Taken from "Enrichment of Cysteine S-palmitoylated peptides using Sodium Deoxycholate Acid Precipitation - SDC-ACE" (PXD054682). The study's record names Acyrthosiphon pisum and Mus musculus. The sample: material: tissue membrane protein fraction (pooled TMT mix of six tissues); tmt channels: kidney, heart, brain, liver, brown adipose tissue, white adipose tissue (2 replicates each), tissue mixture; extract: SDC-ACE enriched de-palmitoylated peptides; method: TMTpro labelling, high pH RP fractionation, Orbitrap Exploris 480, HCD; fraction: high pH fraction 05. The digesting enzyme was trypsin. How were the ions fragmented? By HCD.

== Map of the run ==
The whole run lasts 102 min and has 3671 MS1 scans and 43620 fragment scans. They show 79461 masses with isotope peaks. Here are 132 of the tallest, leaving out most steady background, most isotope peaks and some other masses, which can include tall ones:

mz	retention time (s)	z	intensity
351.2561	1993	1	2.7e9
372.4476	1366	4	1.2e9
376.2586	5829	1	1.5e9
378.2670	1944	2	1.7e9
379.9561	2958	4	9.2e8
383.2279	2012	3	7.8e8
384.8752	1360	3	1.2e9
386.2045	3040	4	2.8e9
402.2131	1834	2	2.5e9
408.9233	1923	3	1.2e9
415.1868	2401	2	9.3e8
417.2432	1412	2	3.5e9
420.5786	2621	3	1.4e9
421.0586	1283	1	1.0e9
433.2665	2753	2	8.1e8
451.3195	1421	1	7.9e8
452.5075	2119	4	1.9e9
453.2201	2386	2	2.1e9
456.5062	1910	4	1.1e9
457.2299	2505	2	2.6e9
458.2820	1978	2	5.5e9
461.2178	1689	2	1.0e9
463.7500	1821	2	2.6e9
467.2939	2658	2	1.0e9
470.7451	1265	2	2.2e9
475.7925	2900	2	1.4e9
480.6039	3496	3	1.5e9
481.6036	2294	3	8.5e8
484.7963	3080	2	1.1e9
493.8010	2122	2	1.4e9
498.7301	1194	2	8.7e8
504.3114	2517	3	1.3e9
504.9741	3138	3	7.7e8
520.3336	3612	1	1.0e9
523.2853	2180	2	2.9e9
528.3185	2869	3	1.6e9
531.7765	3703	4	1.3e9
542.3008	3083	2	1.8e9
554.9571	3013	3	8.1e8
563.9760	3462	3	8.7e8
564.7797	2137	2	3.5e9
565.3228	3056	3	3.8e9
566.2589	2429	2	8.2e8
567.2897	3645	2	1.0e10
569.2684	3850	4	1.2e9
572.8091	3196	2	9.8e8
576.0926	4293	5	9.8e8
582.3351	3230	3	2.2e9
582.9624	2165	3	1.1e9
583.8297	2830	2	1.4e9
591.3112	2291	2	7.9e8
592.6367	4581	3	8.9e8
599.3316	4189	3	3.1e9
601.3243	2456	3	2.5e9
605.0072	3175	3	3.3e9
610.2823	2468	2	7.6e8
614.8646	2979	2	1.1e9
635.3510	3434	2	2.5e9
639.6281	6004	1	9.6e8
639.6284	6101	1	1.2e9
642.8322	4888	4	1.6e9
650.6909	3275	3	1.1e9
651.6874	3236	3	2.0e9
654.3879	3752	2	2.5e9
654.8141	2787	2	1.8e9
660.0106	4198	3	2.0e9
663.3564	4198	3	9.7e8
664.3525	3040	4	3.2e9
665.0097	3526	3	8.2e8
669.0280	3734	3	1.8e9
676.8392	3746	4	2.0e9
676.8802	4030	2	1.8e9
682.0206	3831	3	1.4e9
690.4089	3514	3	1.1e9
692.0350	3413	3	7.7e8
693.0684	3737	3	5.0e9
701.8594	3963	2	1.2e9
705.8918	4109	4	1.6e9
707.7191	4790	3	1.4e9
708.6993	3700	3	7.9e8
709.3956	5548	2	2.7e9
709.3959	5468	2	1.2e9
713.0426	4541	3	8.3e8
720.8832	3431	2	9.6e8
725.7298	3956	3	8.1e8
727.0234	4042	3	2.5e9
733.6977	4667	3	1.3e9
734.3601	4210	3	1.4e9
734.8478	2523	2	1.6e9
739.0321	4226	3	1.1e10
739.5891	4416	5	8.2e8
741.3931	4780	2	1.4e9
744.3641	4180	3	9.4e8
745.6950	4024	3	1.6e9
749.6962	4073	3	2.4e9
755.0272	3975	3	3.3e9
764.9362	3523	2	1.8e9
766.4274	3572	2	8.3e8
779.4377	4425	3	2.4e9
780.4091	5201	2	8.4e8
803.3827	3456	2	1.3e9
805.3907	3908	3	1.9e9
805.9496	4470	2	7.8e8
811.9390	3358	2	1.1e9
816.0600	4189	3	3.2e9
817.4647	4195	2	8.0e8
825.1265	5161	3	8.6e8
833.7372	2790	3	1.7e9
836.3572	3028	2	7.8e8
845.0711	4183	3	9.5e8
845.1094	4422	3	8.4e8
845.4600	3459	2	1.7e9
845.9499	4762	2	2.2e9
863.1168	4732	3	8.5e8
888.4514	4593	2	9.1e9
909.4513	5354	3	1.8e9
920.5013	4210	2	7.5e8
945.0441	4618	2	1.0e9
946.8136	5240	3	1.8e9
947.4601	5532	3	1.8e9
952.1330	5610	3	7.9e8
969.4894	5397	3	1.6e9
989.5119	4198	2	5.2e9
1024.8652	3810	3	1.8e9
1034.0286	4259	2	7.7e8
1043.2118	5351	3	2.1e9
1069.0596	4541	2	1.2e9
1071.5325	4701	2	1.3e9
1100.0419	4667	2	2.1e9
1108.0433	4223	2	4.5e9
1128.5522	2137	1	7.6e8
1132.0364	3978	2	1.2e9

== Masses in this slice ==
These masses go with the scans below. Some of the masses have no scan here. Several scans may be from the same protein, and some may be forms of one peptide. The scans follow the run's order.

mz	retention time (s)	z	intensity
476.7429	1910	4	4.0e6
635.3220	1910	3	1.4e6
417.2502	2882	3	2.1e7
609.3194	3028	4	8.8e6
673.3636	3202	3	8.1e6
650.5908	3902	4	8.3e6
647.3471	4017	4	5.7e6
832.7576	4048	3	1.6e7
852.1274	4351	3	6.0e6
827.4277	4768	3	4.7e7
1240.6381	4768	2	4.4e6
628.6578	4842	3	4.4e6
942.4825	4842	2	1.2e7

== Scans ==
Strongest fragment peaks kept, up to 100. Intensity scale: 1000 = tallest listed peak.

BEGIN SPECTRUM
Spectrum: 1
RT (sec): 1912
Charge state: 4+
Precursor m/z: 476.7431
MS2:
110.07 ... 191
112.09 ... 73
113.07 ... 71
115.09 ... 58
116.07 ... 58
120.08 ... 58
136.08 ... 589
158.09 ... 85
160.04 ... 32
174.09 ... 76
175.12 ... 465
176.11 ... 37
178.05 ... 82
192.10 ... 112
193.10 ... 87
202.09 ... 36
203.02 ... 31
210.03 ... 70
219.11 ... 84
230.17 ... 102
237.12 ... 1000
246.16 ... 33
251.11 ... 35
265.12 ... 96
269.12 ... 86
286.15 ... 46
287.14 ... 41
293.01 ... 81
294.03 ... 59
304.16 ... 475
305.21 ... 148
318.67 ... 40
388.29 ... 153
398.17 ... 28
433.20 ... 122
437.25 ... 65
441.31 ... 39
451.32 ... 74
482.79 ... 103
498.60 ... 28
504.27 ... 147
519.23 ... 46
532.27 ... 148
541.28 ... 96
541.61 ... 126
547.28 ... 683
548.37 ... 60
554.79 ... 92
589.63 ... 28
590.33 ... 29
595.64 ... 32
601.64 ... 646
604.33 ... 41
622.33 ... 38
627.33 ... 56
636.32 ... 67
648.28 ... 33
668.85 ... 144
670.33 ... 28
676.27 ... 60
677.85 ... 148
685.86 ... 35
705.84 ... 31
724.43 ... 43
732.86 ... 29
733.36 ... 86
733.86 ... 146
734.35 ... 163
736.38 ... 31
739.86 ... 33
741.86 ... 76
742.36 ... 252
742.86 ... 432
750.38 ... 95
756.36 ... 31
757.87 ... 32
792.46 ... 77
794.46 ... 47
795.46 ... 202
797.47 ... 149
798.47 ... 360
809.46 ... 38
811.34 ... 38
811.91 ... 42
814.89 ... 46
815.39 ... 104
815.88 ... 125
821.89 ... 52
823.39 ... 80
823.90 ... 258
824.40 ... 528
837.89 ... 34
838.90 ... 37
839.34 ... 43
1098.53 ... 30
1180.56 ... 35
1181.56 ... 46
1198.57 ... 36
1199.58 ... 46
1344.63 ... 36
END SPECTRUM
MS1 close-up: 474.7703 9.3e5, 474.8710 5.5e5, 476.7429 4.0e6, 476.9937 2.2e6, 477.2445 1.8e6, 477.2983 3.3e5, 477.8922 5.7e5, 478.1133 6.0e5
Peaks accounted for: y1 at 175.12, y2 at 304.16, y3 at 433.20, y4 at 532.27, y5^2 at 482.79, y7^2 at 627.33, y8^2 at 677.85, y9^3 at 504.27, y10^3 at 547.28, y11^3 at 601.64, b2 at 265.12, b6 at 811.34, b9^2 at 736.38, y1-17 at 158.09, y2-18 at 286.15, y2-17 at 287.14, y8-18^2 at 668.85, y10-17^2 at 811.91, a2 at 237.12, imm R-17 at 112.09, imm Y at 136.08, tag ion at 305.21
Call: TYERTC(cam)EK(tmtpro)VEER
Assignment confidence: near certain
Alternatives: nothing close

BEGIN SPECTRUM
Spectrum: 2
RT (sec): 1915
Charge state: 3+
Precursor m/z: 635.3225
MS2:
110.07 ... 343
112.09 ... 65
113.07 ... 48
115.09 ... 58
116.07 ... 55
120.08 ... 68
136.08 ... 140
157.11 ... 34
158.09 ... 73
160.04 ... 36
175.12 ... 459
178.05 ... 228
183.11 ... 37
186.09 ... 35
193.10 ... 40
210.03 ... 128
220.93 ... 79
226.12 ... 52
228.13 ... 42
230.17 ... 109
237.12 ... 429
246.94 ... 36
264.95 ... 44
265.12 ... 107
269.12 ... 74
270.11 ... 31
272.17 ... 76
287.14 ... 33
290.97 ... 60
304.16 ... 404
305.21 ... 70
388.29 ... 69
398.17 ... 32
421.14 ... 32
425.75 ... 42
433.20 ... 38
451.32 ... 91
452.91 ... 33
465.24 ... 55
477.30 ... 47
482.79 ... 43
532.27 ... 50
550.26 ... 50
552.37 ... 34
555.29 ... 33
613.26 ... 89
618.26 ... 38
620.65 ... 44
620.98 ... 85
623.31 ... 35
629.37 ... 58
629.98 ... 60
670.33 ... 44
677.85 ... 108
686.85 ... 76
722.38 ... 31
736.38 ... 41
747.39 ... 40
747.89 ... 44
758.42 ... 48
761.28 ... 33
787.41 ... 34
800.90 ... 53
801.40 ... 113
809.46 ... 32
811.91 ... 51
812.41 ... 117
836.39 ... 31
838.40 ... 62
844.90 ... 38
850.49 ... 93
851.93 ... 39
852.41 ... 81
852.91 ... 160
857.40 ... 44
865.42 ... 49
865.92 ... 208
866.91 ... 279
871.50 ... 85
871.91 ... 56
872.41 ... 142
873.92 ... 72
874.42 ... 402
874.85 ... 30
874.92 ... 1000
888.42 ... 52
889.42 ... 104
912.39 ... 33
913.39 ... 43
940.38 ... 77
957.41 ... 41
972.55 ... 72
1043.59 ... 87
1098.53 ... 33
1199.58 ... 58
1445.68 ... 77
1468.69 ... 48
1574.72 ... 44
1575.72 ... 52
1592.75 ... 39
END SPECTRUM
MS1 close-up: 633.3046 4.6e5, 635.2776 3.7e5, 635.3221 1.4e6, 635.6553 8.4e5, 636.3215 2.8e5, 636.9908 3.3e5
The same neutral mass as scan 1, in a different charge state and at about the same time. The peaks in common include scan 1's b2, b9^2, y1, y2, y3, y4, y5^2 and y8^2.
Peaks accounted for: y1 at 175.12, y2 at 304.16, y3 at 433.20, y4 at 532.27, y5^2 at 482.79, y8^2 at 677.85, b2 at 265.12, b4 at 550.26, b7 at 940.38, b8^2 at 686.85, b9^2 at 736.38, b10^2 at 800.90, y1-18 at 157.11, y1-17 at 158.09, y2-17 at 287.14, y9-17^2 at 747.39, y10-17^2 at 811.91, a2 at 237.12, a7 at 912.39, C(cam)EK(tmtpro) internal at 722.38, imm R-17 at 112.09, imm Y at 136.08, tag ion at 305.21, y9-17^2+i at 747.89
Call: TYERTC(cam)EK(tmtpro)VEER
Assignment confidence: near certain
Alternatives: nothing close

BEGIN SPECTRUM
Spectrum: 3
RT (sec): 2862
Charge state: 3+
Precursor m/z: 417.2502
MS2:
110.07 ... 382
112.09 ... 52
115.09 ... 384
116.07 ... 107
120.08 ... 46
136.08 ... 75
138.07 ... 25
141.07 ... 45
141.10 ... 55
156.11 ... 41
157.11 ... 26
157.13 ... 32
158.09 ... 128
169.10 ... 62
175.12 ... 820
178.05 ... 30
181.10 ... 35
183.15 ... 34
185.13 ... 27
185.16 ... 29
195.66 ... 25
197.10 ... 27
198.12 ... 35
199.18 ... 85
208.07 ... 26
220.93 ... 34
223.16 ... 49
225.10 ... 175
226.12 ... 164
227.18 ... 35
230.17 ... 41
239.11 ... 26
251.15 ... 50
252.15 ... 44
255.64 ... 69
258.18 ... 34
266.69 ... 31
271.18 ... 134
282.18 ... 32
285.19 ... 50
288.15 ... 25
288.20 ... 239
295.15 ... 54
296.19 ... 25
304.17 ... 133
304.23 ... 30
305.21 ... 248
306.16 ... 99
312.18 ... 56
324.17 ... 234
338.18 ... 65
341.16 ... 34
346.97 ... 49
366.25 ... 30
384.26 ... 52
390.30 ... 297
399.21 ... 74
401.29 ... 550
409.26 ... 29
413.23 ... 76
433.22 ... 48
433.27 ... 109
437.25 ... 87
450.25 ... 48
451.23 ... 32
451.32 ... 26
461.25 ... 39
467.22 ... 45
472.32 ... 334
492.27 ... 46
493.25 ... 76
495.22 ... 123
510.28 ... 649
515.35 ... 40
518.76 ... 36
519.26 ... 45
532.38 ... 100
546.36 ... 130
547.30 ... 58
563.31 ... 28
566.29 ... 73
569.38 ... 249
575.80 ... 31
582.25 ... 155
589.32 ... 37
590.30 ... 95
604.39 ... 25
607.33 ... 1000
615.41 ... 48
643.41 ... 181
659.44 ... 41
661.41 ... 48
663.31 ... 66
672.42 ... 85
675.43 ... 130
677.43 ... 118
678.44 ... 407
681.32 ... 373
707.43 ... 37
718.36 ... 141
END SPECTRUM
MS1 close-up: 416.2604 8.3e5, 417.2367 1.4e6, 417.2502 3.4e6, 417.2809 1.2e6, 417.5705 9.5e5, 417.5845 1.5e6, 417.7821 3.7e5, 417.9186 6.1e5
Peaks accounted for: y1 at 175.12, y2 at 312.18, y3 at 413.23, y4 at 510.28, y4^2 at 255.64, y5 at 607.33, y5^2 at 304.17, b2 at 515.35, b3 at 643.41, y1-18 at 157.11, y1-17 at 158.09, y2-17 at 295.15, y4-18 at 492.27, y4-17 at 493.25, y5-18 at 589.32, y5-17 at 590.30, y6-17 at 718.36, a1 at 390.30, a3 at 615.41, PPTH internal at 433.22, imm H at 110.07, imm R-17 at 112.09, tag ion at 305.21
Call: (tmtpro)-LPQPPTHR
Assignment confidence: near certain
Alternatives: nothing close

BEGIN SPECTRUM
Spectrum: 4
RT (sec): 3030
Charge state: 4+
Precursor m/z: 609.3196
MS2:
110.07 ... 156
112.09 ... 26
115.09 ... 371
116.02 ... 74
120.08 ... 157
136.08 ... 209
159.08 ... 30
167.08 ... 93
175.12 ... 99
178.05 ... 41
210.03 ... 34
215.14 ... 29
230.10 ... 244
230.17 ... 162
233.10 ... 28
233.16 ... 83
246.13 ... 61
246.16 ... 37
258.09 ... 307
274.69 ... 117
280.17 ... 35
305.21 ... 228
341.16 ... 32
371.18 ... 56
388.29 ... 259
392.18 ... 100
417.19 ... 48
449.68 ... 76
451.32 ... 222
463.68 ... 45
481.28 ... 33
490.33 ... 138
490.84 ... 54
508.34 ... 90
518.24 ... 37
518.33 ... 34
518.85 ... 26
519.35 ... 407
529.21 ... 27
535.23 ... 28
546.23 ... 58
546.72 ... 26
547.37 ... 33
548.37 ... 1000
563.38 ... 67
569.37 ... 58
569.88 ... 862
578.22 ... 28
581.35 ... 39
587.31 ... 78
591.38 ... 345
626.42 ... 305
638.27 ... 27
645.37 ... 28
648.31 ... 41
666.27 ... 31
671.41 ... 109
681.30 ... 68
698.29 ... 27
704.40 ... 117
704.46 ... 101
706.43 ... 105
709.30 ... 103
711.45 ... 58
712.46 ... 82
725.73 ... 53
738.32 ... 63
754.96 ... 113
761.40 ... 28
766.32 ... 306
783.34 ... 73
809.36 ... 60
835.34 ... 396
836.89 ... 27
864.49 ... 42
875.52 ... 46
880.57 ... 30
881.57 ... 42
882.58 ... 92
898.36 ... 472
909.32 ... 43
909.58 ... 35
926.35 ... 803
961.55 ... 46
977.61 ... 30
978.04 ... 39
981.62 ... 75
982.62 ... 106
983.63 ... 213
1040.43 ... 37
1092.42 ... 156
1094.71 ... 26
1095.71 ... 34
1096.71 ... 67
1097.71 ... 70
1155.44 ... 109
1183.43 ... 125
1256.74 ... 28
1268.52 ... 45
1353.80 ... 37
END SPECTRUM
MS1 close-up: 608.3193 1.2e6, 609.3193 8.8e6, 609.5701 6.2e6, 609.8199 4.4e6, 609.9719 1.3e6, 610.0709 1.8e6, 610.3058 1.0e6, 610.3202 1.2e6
Peaks accounted for: y1 at 451.32, y2 at 548.37, y2^2 at 274.69, y3^2 at 490.84, y4^2 at 519.35, y5^2 at 569.88, y6^2 at 626.42, y7^2 at 706.43, y8^2 at 754.96, b3 at 417.19, b4 at 546.23, b5 at 709.30, b6 at 766.32, b7 at 926.35, b7^2 at 463.68, b9 at 1183.43, b4-17 at 529.21, b7-17 at 909.32, a2 at 233.10, a4 at 518.24, a5 at 681.30, a6 at 738.32, a7 at 898.36, a9 at 1155.44, TG internal at 159.08, IT internal at 215.14, C(cam)P-28 internal at 230.10, C(cam)P internal at 258.09, PC(cam)I internal at 371.18, GK(tmtpro) internal at 490.33, TGK(tmtpro) internal at 591.38, ITGK(tmtpro) internal at 704.46, PC(cam)ITGK(tmtpro) internal at 961.55, imm R-17 at 112.09, imm Y at 136.08, tag ion at 305.21
Call: MEREYGC(cam)PC(cam)ITGK(tmtpro)PK(tmtpro)
Assignment confidence: near certain
Alternatives: nothing close

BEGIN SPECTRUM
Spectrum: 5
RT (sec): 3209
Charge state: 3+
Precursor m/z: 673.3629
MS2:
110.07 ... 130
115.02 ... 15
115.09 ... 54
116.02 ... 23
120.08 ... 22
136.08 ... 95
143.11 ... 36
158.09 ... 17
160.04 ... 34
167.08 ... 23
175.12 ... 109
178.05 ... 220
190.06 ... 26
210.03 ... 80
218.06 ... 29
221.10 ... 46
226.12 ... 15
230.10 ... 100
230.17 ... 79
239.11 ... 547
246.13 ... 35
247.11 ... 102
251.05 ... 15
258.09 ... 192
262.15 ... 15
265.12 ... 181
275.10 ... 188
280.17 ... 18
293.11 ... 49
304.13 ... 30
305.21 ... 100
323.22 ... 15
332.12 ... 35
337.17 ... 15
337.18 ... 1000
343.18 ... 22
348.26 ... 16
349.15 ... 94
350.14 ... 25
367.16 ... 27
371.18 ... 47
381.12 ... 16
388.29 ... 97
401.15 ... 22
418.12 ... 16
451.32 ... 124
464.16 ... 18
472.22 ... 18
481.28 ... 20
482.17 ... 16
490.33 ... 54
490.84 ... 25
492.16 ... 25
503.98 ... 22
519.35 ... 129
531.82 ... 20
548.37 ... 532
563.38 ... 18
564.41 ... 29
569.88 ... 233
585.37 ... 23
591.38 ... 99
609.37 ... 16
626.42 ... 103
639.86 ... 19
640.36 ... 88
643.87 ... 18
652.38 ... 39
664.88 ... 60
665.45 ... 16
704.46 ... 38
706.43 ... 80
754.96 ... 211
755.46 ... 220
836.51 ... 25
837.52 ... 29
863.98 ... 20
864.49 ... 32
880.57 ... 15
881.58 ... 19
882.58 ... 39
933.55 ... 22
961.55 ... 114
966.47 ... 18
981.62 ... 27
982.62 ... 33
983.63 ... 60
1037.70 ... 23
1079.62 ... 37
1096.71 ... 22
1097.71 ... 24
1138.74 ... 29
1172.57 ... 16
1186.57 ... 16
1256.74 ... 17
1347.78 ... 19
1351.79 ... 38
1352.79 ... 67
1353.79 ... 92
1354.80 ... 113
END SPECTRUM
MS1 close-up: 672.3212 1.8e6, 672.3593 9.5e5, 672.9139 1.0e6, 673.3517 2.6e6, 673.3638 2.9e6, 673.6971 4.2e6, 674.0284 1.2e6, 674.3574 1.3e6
Relative to scan 4, the neutral mass is about 416.18 Da lighter. The peaks in common include that scan's y1, y2, y3^2, y4^2, y5^2, y6^2, y7^2 and y8^2. Moved by the same mass: scan 4's b5 to 293.11 (b2 here), b6 to 350.14 (b3 here).
Peaks accounted for: y1 at 451.32, y2 at 548.37, y3^2 at 490.84, y4 at 1037.70, y4^2 at 519.35, y5 at 1138.74, y5^2 at 569.88, y6^2 at 626.42, y7^2 at 706.43, y8^2 at 754.96, b2 at 293.11, b3 at 350.14, b2-18 at 275.10, b3-18 at 332.12, b4-18 at 492.16, a2 at 265.12, PC(cam)I internal at 371.18, YGC(cam) internal at 381.12, C(cam)PC(cam) internal at 418.12, PC(cam)IT internal at 472.22, TGK(tmtpro) internal at 591.38, ITGK(tmtpro) internal at 704.46, PC(cam)ITGK(tmtpro) internal at 961.55, imm Y at 136.08, tag ion at 305.21, y8^2+i at 755.46
Call: EYGC(cam)PC(cam)ITGK(tmtpro)PK(tmtpro)
Assignment confidence: near certain
Alternatives: nothing close

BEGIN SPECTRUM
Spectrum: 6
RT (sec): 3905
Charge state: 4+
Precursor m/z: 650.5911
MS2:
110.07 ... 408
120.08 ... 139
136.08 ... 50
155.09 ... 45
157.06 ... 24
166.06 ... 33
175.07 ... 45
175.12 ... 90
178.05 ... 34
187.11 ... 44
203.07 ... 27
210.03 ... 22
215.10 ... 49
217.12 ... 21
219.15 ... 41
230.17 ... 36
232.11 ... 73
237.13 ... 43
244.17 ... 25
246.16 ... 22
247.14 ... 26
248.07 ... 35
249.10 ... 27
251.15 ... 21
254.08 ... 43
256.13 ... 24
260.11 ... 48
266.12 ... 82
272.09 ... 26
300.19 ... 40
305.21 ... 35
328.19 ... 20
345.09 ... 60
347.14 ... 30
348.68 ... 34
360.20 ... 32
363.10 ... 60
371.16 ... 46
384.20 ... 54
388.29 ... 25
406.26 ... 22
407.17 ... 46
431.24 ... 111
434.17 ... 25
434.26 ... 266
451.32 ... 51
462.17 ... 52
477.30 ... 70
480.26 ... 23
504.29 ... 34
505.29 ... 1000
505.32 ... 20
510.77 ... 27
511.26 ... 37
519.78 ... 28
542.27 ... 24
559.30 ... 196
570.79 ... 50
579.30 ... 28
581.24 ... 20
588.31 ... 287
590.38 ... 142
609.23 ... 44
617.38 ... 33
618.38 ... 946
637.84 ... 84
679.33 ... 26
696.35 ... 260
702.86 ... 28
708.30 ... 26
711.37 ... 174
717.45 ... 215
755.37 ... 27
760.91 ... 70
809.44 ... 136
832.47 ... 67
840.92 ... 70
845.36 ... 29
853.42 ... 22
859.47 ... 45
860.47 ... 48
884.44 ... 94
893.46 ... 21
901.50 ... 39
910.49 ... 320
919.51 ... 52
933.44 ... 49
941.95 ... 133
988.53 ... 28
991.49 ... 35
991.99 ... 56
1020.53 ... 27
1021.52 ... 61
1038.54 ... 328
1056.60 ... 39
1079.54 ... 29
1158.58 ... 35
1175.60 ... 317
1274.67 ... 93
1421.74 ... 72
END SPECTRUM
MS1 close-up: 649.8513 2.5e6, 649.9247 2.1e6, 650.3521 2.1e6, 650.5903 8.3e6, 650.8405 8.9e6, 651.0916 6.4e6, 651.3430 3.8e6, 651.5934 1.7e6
Peaks accounted for: y1 at 175.12, y2 at 246.16, y3 at 360.20, y4 at 431.24, y5 at 559.30, y6 at 696.35, y6^2 at 348.68, y7 at 809.44, y8 at 910.49, y9 at 1038.54, y9^2 at 519.78, y10 at 1175.60, y10^2 at 588.31, y11 at 1274.67, y11^2 at 637.84, y12 at 1421.74, y12^2 at 711.37, y13^2 at 760.91, y14^2 at 840.92, y15^2 at 884.44, y16^2 at 941.95, y17^2 at 991.49, b1 at 434.26, b2 at 505.29, b3 at 618.38, b4 at 717.45, b5 at 832.47, b6 at 919.51, b7 at 1079.54, y5-17 at 542.27, y6-17 at 679.33, y8-17 at 893.46, y9-18 at 1020.53, y9-17 at 1021.52, y9-18^2 at 510.77, y9-17^2 at 511.26, y10-17 at 1158.58, y10-18^2 at 579.30, y12-17^2 at 702.86, y16-17^2 at 933.44, b6-18 at 901.50, a1 at 406.26, a2 at 477.30, a3 at 590.38, N(deam)S-28 internal at 175.07, VN(deam)-28 internal at 187.11, N(deam)S internal at 203.07, VN(deam) internal at 215.10, VF-28 internal at 219.15, C(cam)V-28 internal at 232.11, VH internal at 237.13, VF internal at 247.14, SC(cam) internal at 248.07, LH internal at 251.15, C(cam)V internal at 260.11, HQ internal at 266.12, IVN(deam) internal at 328.19, N(deam)SC(cam)-18 internal at 345.09, SC(cam)V internal at 347.14, N(deam)SC(cam) internal at 363.10, FVH internal at 384.20, C(cam)VF internal at 407.17, VN(deam)SC(cam) internal at 462.17, HQTL internal at 480.26, imm H at 110.07, imm F at 120.08, tag ion at 305.21, y17^2+i at 991.99
Call: (tmtpro)-EAIVN(deam)SC(cam)VFVHQTLHQANAR
Assignment confidence: near certain
Alternatives: nothing close

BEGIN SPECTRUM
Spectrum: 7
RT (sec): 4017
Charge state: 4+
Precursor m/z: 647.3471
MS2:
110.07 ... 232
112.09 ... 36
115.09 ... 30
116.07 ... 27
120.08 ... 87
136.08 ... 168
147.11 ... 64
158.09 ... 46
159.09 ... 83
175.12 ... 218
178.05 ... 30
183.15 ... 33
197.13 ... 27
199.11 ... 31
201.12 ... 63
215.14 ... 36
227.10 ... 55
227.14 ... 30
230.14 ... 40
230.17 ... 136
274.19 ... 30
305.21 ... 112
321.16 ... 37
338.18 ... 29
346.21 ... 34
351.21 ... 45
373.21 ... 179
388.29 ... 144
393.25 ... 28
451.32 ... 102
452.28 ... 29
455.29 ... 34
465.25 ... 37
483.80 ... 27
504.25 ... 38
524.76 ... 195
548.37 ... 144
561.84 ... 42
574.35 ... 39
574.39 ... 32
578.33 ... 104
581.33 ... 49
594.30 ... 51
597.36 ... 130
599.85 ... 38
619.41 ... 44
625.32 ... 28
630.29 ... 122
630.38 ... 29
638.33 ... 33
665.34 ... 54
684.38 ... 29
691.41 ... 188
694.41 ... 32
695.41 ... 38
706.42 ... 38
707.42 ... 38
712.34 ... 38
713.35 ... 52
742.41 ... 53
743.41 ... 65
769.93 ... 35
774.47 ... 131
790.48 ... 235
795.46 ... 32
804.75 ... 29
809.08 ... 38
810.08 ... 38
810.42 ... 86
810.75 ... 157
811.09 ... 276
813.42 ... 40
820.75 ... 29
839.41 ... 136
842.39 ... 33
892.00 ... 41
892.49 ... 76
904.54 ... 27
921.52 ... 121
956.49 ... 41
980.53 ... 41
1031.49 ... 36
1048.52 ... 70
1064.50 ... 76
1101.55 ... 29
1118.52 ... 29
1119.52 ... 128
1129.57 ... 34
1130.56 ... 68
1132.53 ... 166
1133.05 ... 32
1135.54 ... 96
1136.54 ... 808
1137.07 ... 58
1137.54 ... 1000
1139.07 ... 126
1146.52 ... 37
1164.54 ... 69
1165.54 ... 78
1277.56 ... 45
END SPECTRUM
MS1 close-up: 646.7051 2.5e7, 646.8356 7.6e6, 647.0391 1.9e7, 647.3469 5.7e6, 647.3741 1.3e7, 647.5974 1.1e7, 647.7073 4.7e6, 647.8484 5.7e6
Peaks accounted for: y1 at 175.12, y3^2 at 230.14, y5^2 at 351.21, y8 at 1048.52, y8^2 at 524.76, y15^2 at 839.41, b3^2 at 455.29, b4^2 at 483.80, b6^2 at 561.84, b7^2 at 597.36, b10^2 at 769.93, b17^3 at 804.75, y1-17 at 158.09, y5-17 at 684.38, y6-17 at 813.42, y8-17 at 1031.49, y9-17 at 1146.52, y10-17 at 1277.56, imm R-17 at 112.09, tag ion at 305.21
Call: (tmtpro)-GK(tmtpro)DGVGAVMDSMELERQR
Assignment confidence: very likely
Alternatives: nothing close

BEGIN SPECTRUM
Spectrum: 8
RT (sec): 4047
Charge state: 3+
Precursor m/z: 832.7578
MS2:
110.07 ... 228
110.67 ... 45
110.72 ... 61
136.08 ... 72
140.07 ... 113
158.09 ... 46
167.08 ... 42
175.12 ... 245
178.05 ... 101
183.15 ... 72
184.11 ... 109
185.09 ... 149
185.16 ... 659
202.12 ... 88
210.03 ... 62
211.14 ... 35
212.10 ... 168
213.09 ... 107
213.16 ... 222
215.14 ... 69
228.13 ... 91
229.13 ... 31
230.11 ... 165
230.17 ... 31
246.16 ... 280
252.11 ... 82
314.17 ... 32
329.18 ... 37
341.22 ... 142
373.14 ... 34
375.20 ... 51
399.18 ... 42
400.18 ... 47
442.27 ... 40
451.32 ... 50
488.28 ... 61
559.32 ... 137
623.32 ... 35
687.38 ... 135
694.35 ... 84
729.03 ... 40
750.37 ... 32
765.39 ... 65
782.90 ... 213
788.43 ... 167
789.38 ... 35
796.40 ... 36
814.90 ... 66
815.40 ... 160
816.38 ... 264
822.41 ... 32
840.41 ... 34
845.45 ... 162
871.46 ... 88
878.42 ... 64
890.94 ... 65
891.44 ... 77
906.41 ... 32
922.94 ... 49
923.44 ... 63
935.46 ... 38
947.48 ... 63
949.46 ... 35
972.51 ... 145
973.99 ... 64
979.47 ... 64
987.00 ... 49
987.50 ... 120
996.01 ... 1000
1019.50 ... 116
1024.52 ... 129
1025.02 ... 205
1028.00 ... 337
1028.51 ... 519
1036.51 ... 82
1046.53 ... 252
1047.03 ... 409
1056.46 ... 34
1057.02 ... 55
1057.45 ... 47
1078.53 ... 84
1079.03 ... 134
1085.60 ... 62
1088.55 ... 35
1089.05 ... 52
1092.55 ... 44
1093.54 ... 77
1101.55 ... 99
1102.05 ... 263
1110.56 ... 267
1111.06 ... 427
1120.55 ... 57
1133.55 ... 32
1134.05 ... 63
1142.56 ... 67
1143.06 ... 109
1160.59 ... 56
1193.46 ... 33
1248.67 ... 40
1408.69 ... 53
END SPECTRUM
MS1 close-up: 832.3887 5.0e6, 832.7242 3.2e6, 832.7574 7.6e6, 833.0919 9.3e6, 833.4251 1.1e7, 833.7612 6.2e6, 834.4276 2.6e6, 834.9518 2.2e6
Peaks accounted for: y1 at 175.12, y2 at 246.16, y3 at 375.20, y4 at 488.28, y5 at 559.32, y6 at 687.38, y7 at 788.43, y8 at 935.46, y9 at 1036.51, y13^2 at 814.90, y15^2 at 922.94, y16^2 at 979.47, y17^2 at 1028.00, y18^2 at 1078.53, y19^2 at 1142.56, b2 at 213.16, b3 at 341.22, b4 at 442.27, y1-17 at 158.09, y2-17 at 229.13, y8-64 at 871.46, y9-64 at 972.51, y10-64 at 1085.60, y11-64 at 1248.67, y12-64 at 1408.69, y13-64^2 at 782.90, y15-64^2 at 890.94, y16-64^2 at 947.48, y17-64^2 at 996.01, y18-64^2 at 1046.53, y19-64^2 at 1110.56, y19-18^2 at 1133.55, y19-17^2 at 1134.05, a2 at 185.16, ALE internal at 314.17, VQT internal at 329.18, imm Y at 136.08, y15-64^2+i at 891.44, y15^2+i at 923.44, y17^2+i at 1028.51, y18-64^2+i at 1047.03, y18^2+i at 1079.03, y19-64^2+i at 1111.06, y19^2+i at 1143.06
Call: LVQTPLTDRC(cam)YLTM(ox)TQALEAR
Assignment confidence: near certain
Alternatives: nothing close

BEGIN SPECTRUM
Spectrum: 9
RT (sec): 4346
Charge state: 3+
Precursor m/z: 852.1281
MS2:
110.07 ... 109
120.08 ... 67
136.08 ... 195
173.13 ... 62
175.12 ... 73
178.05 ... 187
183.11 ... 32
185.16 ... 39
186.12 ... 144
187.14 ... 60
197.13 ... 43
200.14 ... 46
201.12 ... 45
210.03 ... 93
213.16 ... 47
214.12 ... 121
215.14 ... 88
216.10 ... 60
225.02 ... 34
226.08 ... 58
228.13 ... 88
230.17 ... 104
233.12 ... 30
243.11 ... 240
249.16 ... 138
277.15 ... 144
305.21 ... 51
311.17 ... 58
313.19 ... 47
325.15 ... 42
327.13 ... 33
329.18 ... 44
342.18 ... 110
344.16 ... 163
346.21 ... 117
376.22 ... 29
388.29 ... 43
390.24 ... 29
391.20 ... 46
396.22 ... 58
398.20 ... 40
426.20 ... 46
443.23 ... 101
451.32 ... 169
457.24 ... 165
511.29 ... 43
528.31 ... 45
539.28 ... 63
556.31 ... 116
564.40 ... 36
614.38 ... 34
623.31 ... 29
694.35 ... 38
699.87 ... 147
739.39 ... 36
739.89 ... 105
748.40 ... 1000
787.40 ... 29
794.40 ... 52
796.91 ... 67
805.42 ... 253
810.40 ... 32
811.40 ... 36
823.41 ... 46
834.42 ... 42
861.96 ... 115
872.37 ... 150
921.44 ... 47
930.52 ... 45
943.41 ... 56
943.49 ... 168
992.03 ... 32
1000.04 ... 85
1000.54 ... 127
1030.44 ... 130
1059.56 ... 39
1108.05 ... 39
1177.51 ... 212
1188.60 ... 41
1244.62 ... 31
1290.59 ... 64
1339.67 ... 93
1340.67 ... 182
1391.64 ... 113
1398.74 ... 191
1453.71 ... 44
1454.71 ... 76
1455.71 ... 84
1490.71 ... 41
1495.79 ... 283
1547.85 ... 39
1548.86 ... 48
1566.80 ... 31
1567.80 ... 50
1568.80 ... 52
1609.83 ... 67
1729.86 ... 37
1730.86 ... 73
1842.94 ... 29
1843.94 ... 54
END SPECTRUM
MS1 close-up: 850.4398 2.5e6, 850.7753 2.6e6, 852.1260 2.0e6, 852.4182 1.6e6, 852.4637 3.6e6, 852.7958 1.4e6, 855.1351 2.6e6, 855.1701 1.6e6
Peaks accounted for: y1 at 451.32, y2 at 614.38, y4 at 930.52, y5 at 1059.56, y6 at 1188.60, y8 at 1398.74, y8^2 at 699.87, y9^2 at 748.40, y10 at 1609.83, y10^2 at 805.42, y11^2 at 861.96, y12^2 at 943.49, y13^2 at 1000.04, b2 at 215.14, b3 at 329.18, b4 at 457.24, b5 at 556.31, y9-18^2 at 739.39, y9-17^2 at 739.89, y10-17^2 at 796.91, b2-18 at 197.13, b3-18 at 311.17, b5-17 at 539.28, a2 at 187.14, a5 at 528.31, VI-28 internal at 185.16, QV-28 internal at 200.14, VI internal at 213.16, TN internal at 216.10, QV internal at 228.13, NQ internal at 243.11, IY-28 internal at 249.16, IY internal at 277.15, NQV internal at 342.18, TNQ internal at 344.16, VIY internal at 376.22, IYL internal at 390.24, YLN internal at 391.20, TNQV internal at 443.23, imm Y at 136.08, tag ion at 305.21, y13^2+i at 1000.54
Call: ITNQVIYLNPPIEEC(cam)RYK(tmtpro)
Assignment confidence: near certain
Alternatives: nothing close

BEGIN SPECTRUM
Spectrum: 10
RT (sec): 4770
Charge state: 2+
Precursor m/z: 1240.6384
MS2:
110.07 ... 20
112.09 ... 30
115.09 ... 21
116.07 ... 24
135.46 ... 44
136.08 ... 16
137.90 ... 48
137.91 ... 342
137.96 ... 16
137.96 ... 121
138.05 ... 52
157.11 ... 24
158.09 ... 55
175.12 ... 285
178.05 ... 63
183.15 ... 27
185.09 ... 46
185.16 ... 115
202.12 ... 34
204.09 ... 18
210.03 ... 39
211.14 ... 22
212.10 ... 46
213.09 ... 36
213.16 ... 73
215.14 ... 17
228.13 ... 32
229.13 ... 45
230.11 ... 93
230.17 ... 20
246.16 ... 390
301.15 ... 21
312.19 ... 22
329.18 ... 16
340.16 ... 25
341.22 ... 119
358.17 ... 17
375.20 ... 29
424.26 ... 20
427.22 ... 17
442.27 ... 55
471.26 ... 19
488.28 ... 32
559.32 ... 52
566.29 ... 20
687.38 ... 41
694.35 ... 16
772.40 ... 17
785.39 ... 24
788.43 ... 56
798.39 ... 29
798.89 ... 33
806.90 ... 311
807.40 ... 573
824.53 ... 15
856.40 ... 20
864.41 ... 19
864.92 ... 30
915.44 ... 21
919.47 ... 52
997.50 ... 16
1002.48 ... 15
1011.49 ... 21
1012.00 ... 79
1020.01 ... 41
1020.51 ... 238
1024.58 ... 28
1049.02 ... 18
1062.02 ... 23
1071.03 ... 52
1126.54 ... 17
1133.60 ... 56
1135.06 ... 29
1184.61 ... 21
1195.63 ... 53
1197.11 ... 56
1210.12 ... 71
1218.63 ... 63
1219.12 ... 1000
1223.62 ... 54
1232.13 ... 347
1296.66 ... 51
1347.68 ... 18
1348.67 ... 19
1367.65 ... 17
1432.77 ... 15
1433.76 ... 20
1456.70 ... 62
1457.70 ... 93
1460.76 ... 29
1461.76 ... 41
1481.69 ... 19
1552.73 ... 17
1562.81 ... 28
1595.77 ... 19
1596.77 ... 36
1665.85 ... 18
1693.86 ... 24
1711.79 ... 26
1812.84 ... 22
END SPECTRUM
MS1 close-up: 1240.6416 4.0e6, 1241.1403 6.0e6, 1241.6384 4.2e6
Compared with scan 8, the neutral mass is about 15.99 Da lighter. Shared peaks include scan 8's b4, y1, y2, y3, y4, y5, y6 and y7. Shifted by that mass, divided by the ion's charge: that scan's y8 to 919.47, y9 to 1020.51, y13^2 to 806.90, y17^2 to 1020.01.
Peaks accounted for: y1 at 175.12, y2 at 246.16, y3 at 375.20, y4 at 488.28, y5 at 559.32, y6 at 687.38, y7 at 788.43, y8 at 919.47, y9 at 1020.51, y10 at 1133.60, y11 at 1296.66, y12 at 1456.70, y13^2 at 806.90, y14^2 at 864.41, y17^2 at 1020.01, b2 at 213.16, b3 at 341.22, b4 at 442.27, b9 at 1024.58, b10 at 1184.61, b11 at 1347.68, b12 at 1460.76, y1-18 at 157.11, y1-17 at 158.09, y2-17 at 229.13, y3-17 at 358.17, y4-17 at 471.26, y13-17 at 1595.77, y13-17^2 at 798.39, y17-17^2 at 1011.49, y18-17^2 at 1062.02, b4-18 at 424.26, b13-18^2 at 772.40, a2 at 185.16, a12 at 1432.77, p-17^2 at 1232.13, PL-28 internal at 183.15, QT-28 internal at 202.12, PL internal at 211.14, QT-18 internal at 212.10, LT internal at 215.14, VQ internal at 228.13, QT internal at 230.11, TQA internal at 301.15, TPL internal at 312.19, VQT internal at 329.18, PLTD internal at 427.22, imm R-17 at 112.09, imm Y at 136.08, y13-17^2+i at 798.89, y13^2+i at 807.40, y14^2+i at 864.92, b11+i at 1348.67, a12+i at 1433.76, y12+i at 1457.70, b12+i at 1461.76, y13-17+i at 1596.77
Call: LVQTPLTDRC(cam)YLTMTQALEAR
Assignment confidence: near certain
Alternatives: nothing close

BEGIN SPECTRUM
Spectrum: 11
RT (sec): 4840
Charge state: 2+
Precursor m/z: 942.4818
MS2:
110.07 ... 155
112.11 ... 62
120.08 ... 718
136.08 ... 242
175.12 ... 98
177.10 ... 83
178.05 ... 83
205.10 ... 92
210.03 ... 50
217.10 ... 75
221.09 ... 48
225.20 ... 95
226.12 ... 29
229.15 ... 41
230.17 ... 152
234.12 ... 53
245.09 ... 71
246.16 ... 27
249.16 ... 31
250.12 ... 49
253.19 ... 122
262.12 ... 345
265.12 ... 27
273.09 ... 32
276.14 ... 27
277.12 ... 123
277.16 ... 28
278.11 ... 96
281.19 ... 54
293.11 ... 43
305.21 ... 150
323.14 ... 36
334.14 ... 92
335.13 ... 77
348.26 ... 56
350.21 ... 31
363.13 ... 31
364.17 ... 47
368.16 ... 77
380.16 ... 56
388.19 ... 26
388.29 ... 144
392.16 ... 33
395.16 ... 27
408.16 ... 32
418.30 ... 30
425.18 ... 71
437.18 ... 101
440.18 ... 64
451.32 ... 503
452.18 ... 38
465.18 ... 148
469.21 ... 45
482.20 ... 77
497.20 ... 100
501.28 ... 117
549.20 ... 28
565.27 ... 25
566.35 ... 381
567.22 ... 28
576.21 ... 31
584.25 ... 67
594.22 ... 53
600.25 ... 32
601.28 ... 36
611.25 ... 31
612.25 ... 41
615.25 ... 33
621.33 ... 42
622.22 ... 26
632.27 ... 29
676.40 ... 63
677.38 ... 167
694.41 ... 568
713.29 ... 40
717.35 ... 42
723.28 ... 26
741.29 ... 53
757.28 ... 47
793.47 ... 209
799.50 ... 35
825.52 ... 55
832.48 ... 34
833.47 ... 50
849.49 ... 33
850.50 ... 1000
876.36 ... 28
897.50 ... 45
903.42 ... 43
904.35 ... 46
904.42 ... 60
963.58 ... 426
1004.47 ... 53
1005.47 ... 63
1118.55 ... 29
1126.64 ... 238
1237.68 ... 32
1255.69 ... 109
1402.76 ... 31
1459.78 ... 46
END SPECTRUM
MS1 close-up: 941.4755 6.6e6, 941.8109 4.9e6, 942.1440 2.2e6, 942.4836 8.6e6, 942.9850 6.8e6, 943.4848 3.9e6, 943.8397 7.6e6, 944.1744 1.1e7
Peaks accounted for: y1 at 451.32, y2 at 566.35, y3 at 694.41, y4 at 793.47, y5 at 850.50, y6 at 963.58, y7 at 1126.64, y8 at 1255.69, y9 at 1402.76, y10 at 1459.78, b2 at 262.12, b3 at 425.18, b4 at 482.20, y3-18 at 676.40, y3-17 at 677.38, y5-18 at 832.48, y5-17 at 833.47, y8-18 at 1237.68, b2-17 at 245.09, b3-17 at 408.16, b4-17 at 465.18, b5-17 at 612.25, b6-17 at 741.29, b7-17 at 904.35, a2 at 234.12, GF-28 internal at 177.10, GF internal at 205.10, YG internal at 221.09, YL-28 internal at 249.16, NY-28 internal at 250.12, EY-28 internal at 265.12, FE internal at 277.12, YL internal at 277.16, NY internal at 278.11, EY internal at 293.11, GFE internal at 334.14, NYG internal at 335.13, YGF internal at 368.16, FEY internal at 440.18, YGFE internal at 497.20, imm F at 120.08, imm Y at 136.08, tag ion at 305.21
Call: FNYGFEYLGVQDK(tmtpro)
Assignment confidence: near certain
Alternatives: nothing close

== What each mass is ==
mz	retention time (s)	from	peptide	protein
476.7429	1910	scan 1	TYERTC(cam)EK(tmtpro)VEER	Dync1h1
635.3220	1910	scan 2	TYERTC(cam)EK(tmtpro)VEER	Dync1h1
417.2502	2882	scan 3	(tmtpro)-LPQPPTHR	Dync1h1
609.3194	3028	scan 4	MEREYGC(cam)PC(cam)ITGK(tmtpro)PK(tmtpro)	Gfm1
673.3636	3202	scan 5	EYGC(cam)PC(cam)ITGK(tmtpro)PK(tmtpro)	Gfm1
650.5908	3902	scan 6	(tmtpro)-EAIVN(deam)SC(cam)VFVHQTLHQANAR	Dync1h1
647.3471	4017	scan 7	(tmtpro)-GK(tmtpro)DGVGAVMDSMELERQR	Gfm1
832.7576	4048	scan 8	LVQTPLTDRC(cam)YLTM(ox)TQALEAR	Dync1h1
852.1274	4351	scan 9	ITNQVIYLNPPIEEC(cam)RYK(tmtpro)	Dync1h1
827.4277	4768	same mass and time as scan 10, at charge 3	LVQTPLTDRC(cam)YLTMTQALEAR	Dync1h1
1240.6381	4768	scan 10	LVQTPLTDRC(cam)YLTMTQALEAR	Dync1h1
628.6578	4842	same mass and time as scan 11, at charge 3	FNYGFEYLGVQDK(tmtpro)	Dync1h1
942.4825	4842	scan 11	FNYGFEYLGVQDK(tmtpro)	Dync1h1

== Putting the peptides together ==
- Scans 1, 2, 3, 6, 8, 9, 10 and 11: 6 peptides of Cytoplasmic dynein 1 heavy chain 1 (Dync1h1, Q9JHU4). These scans cover residues 785-796, 962-979, 1864-1897 and 3131-3158 of its 4644 residues.
- Scans 4, 5 and 7: 3 peptides of Elongation factor G, mitochondrial (Gfm1, Q8K0D5). These scans cover residues 82-99 and 508-522 of its 751 residues.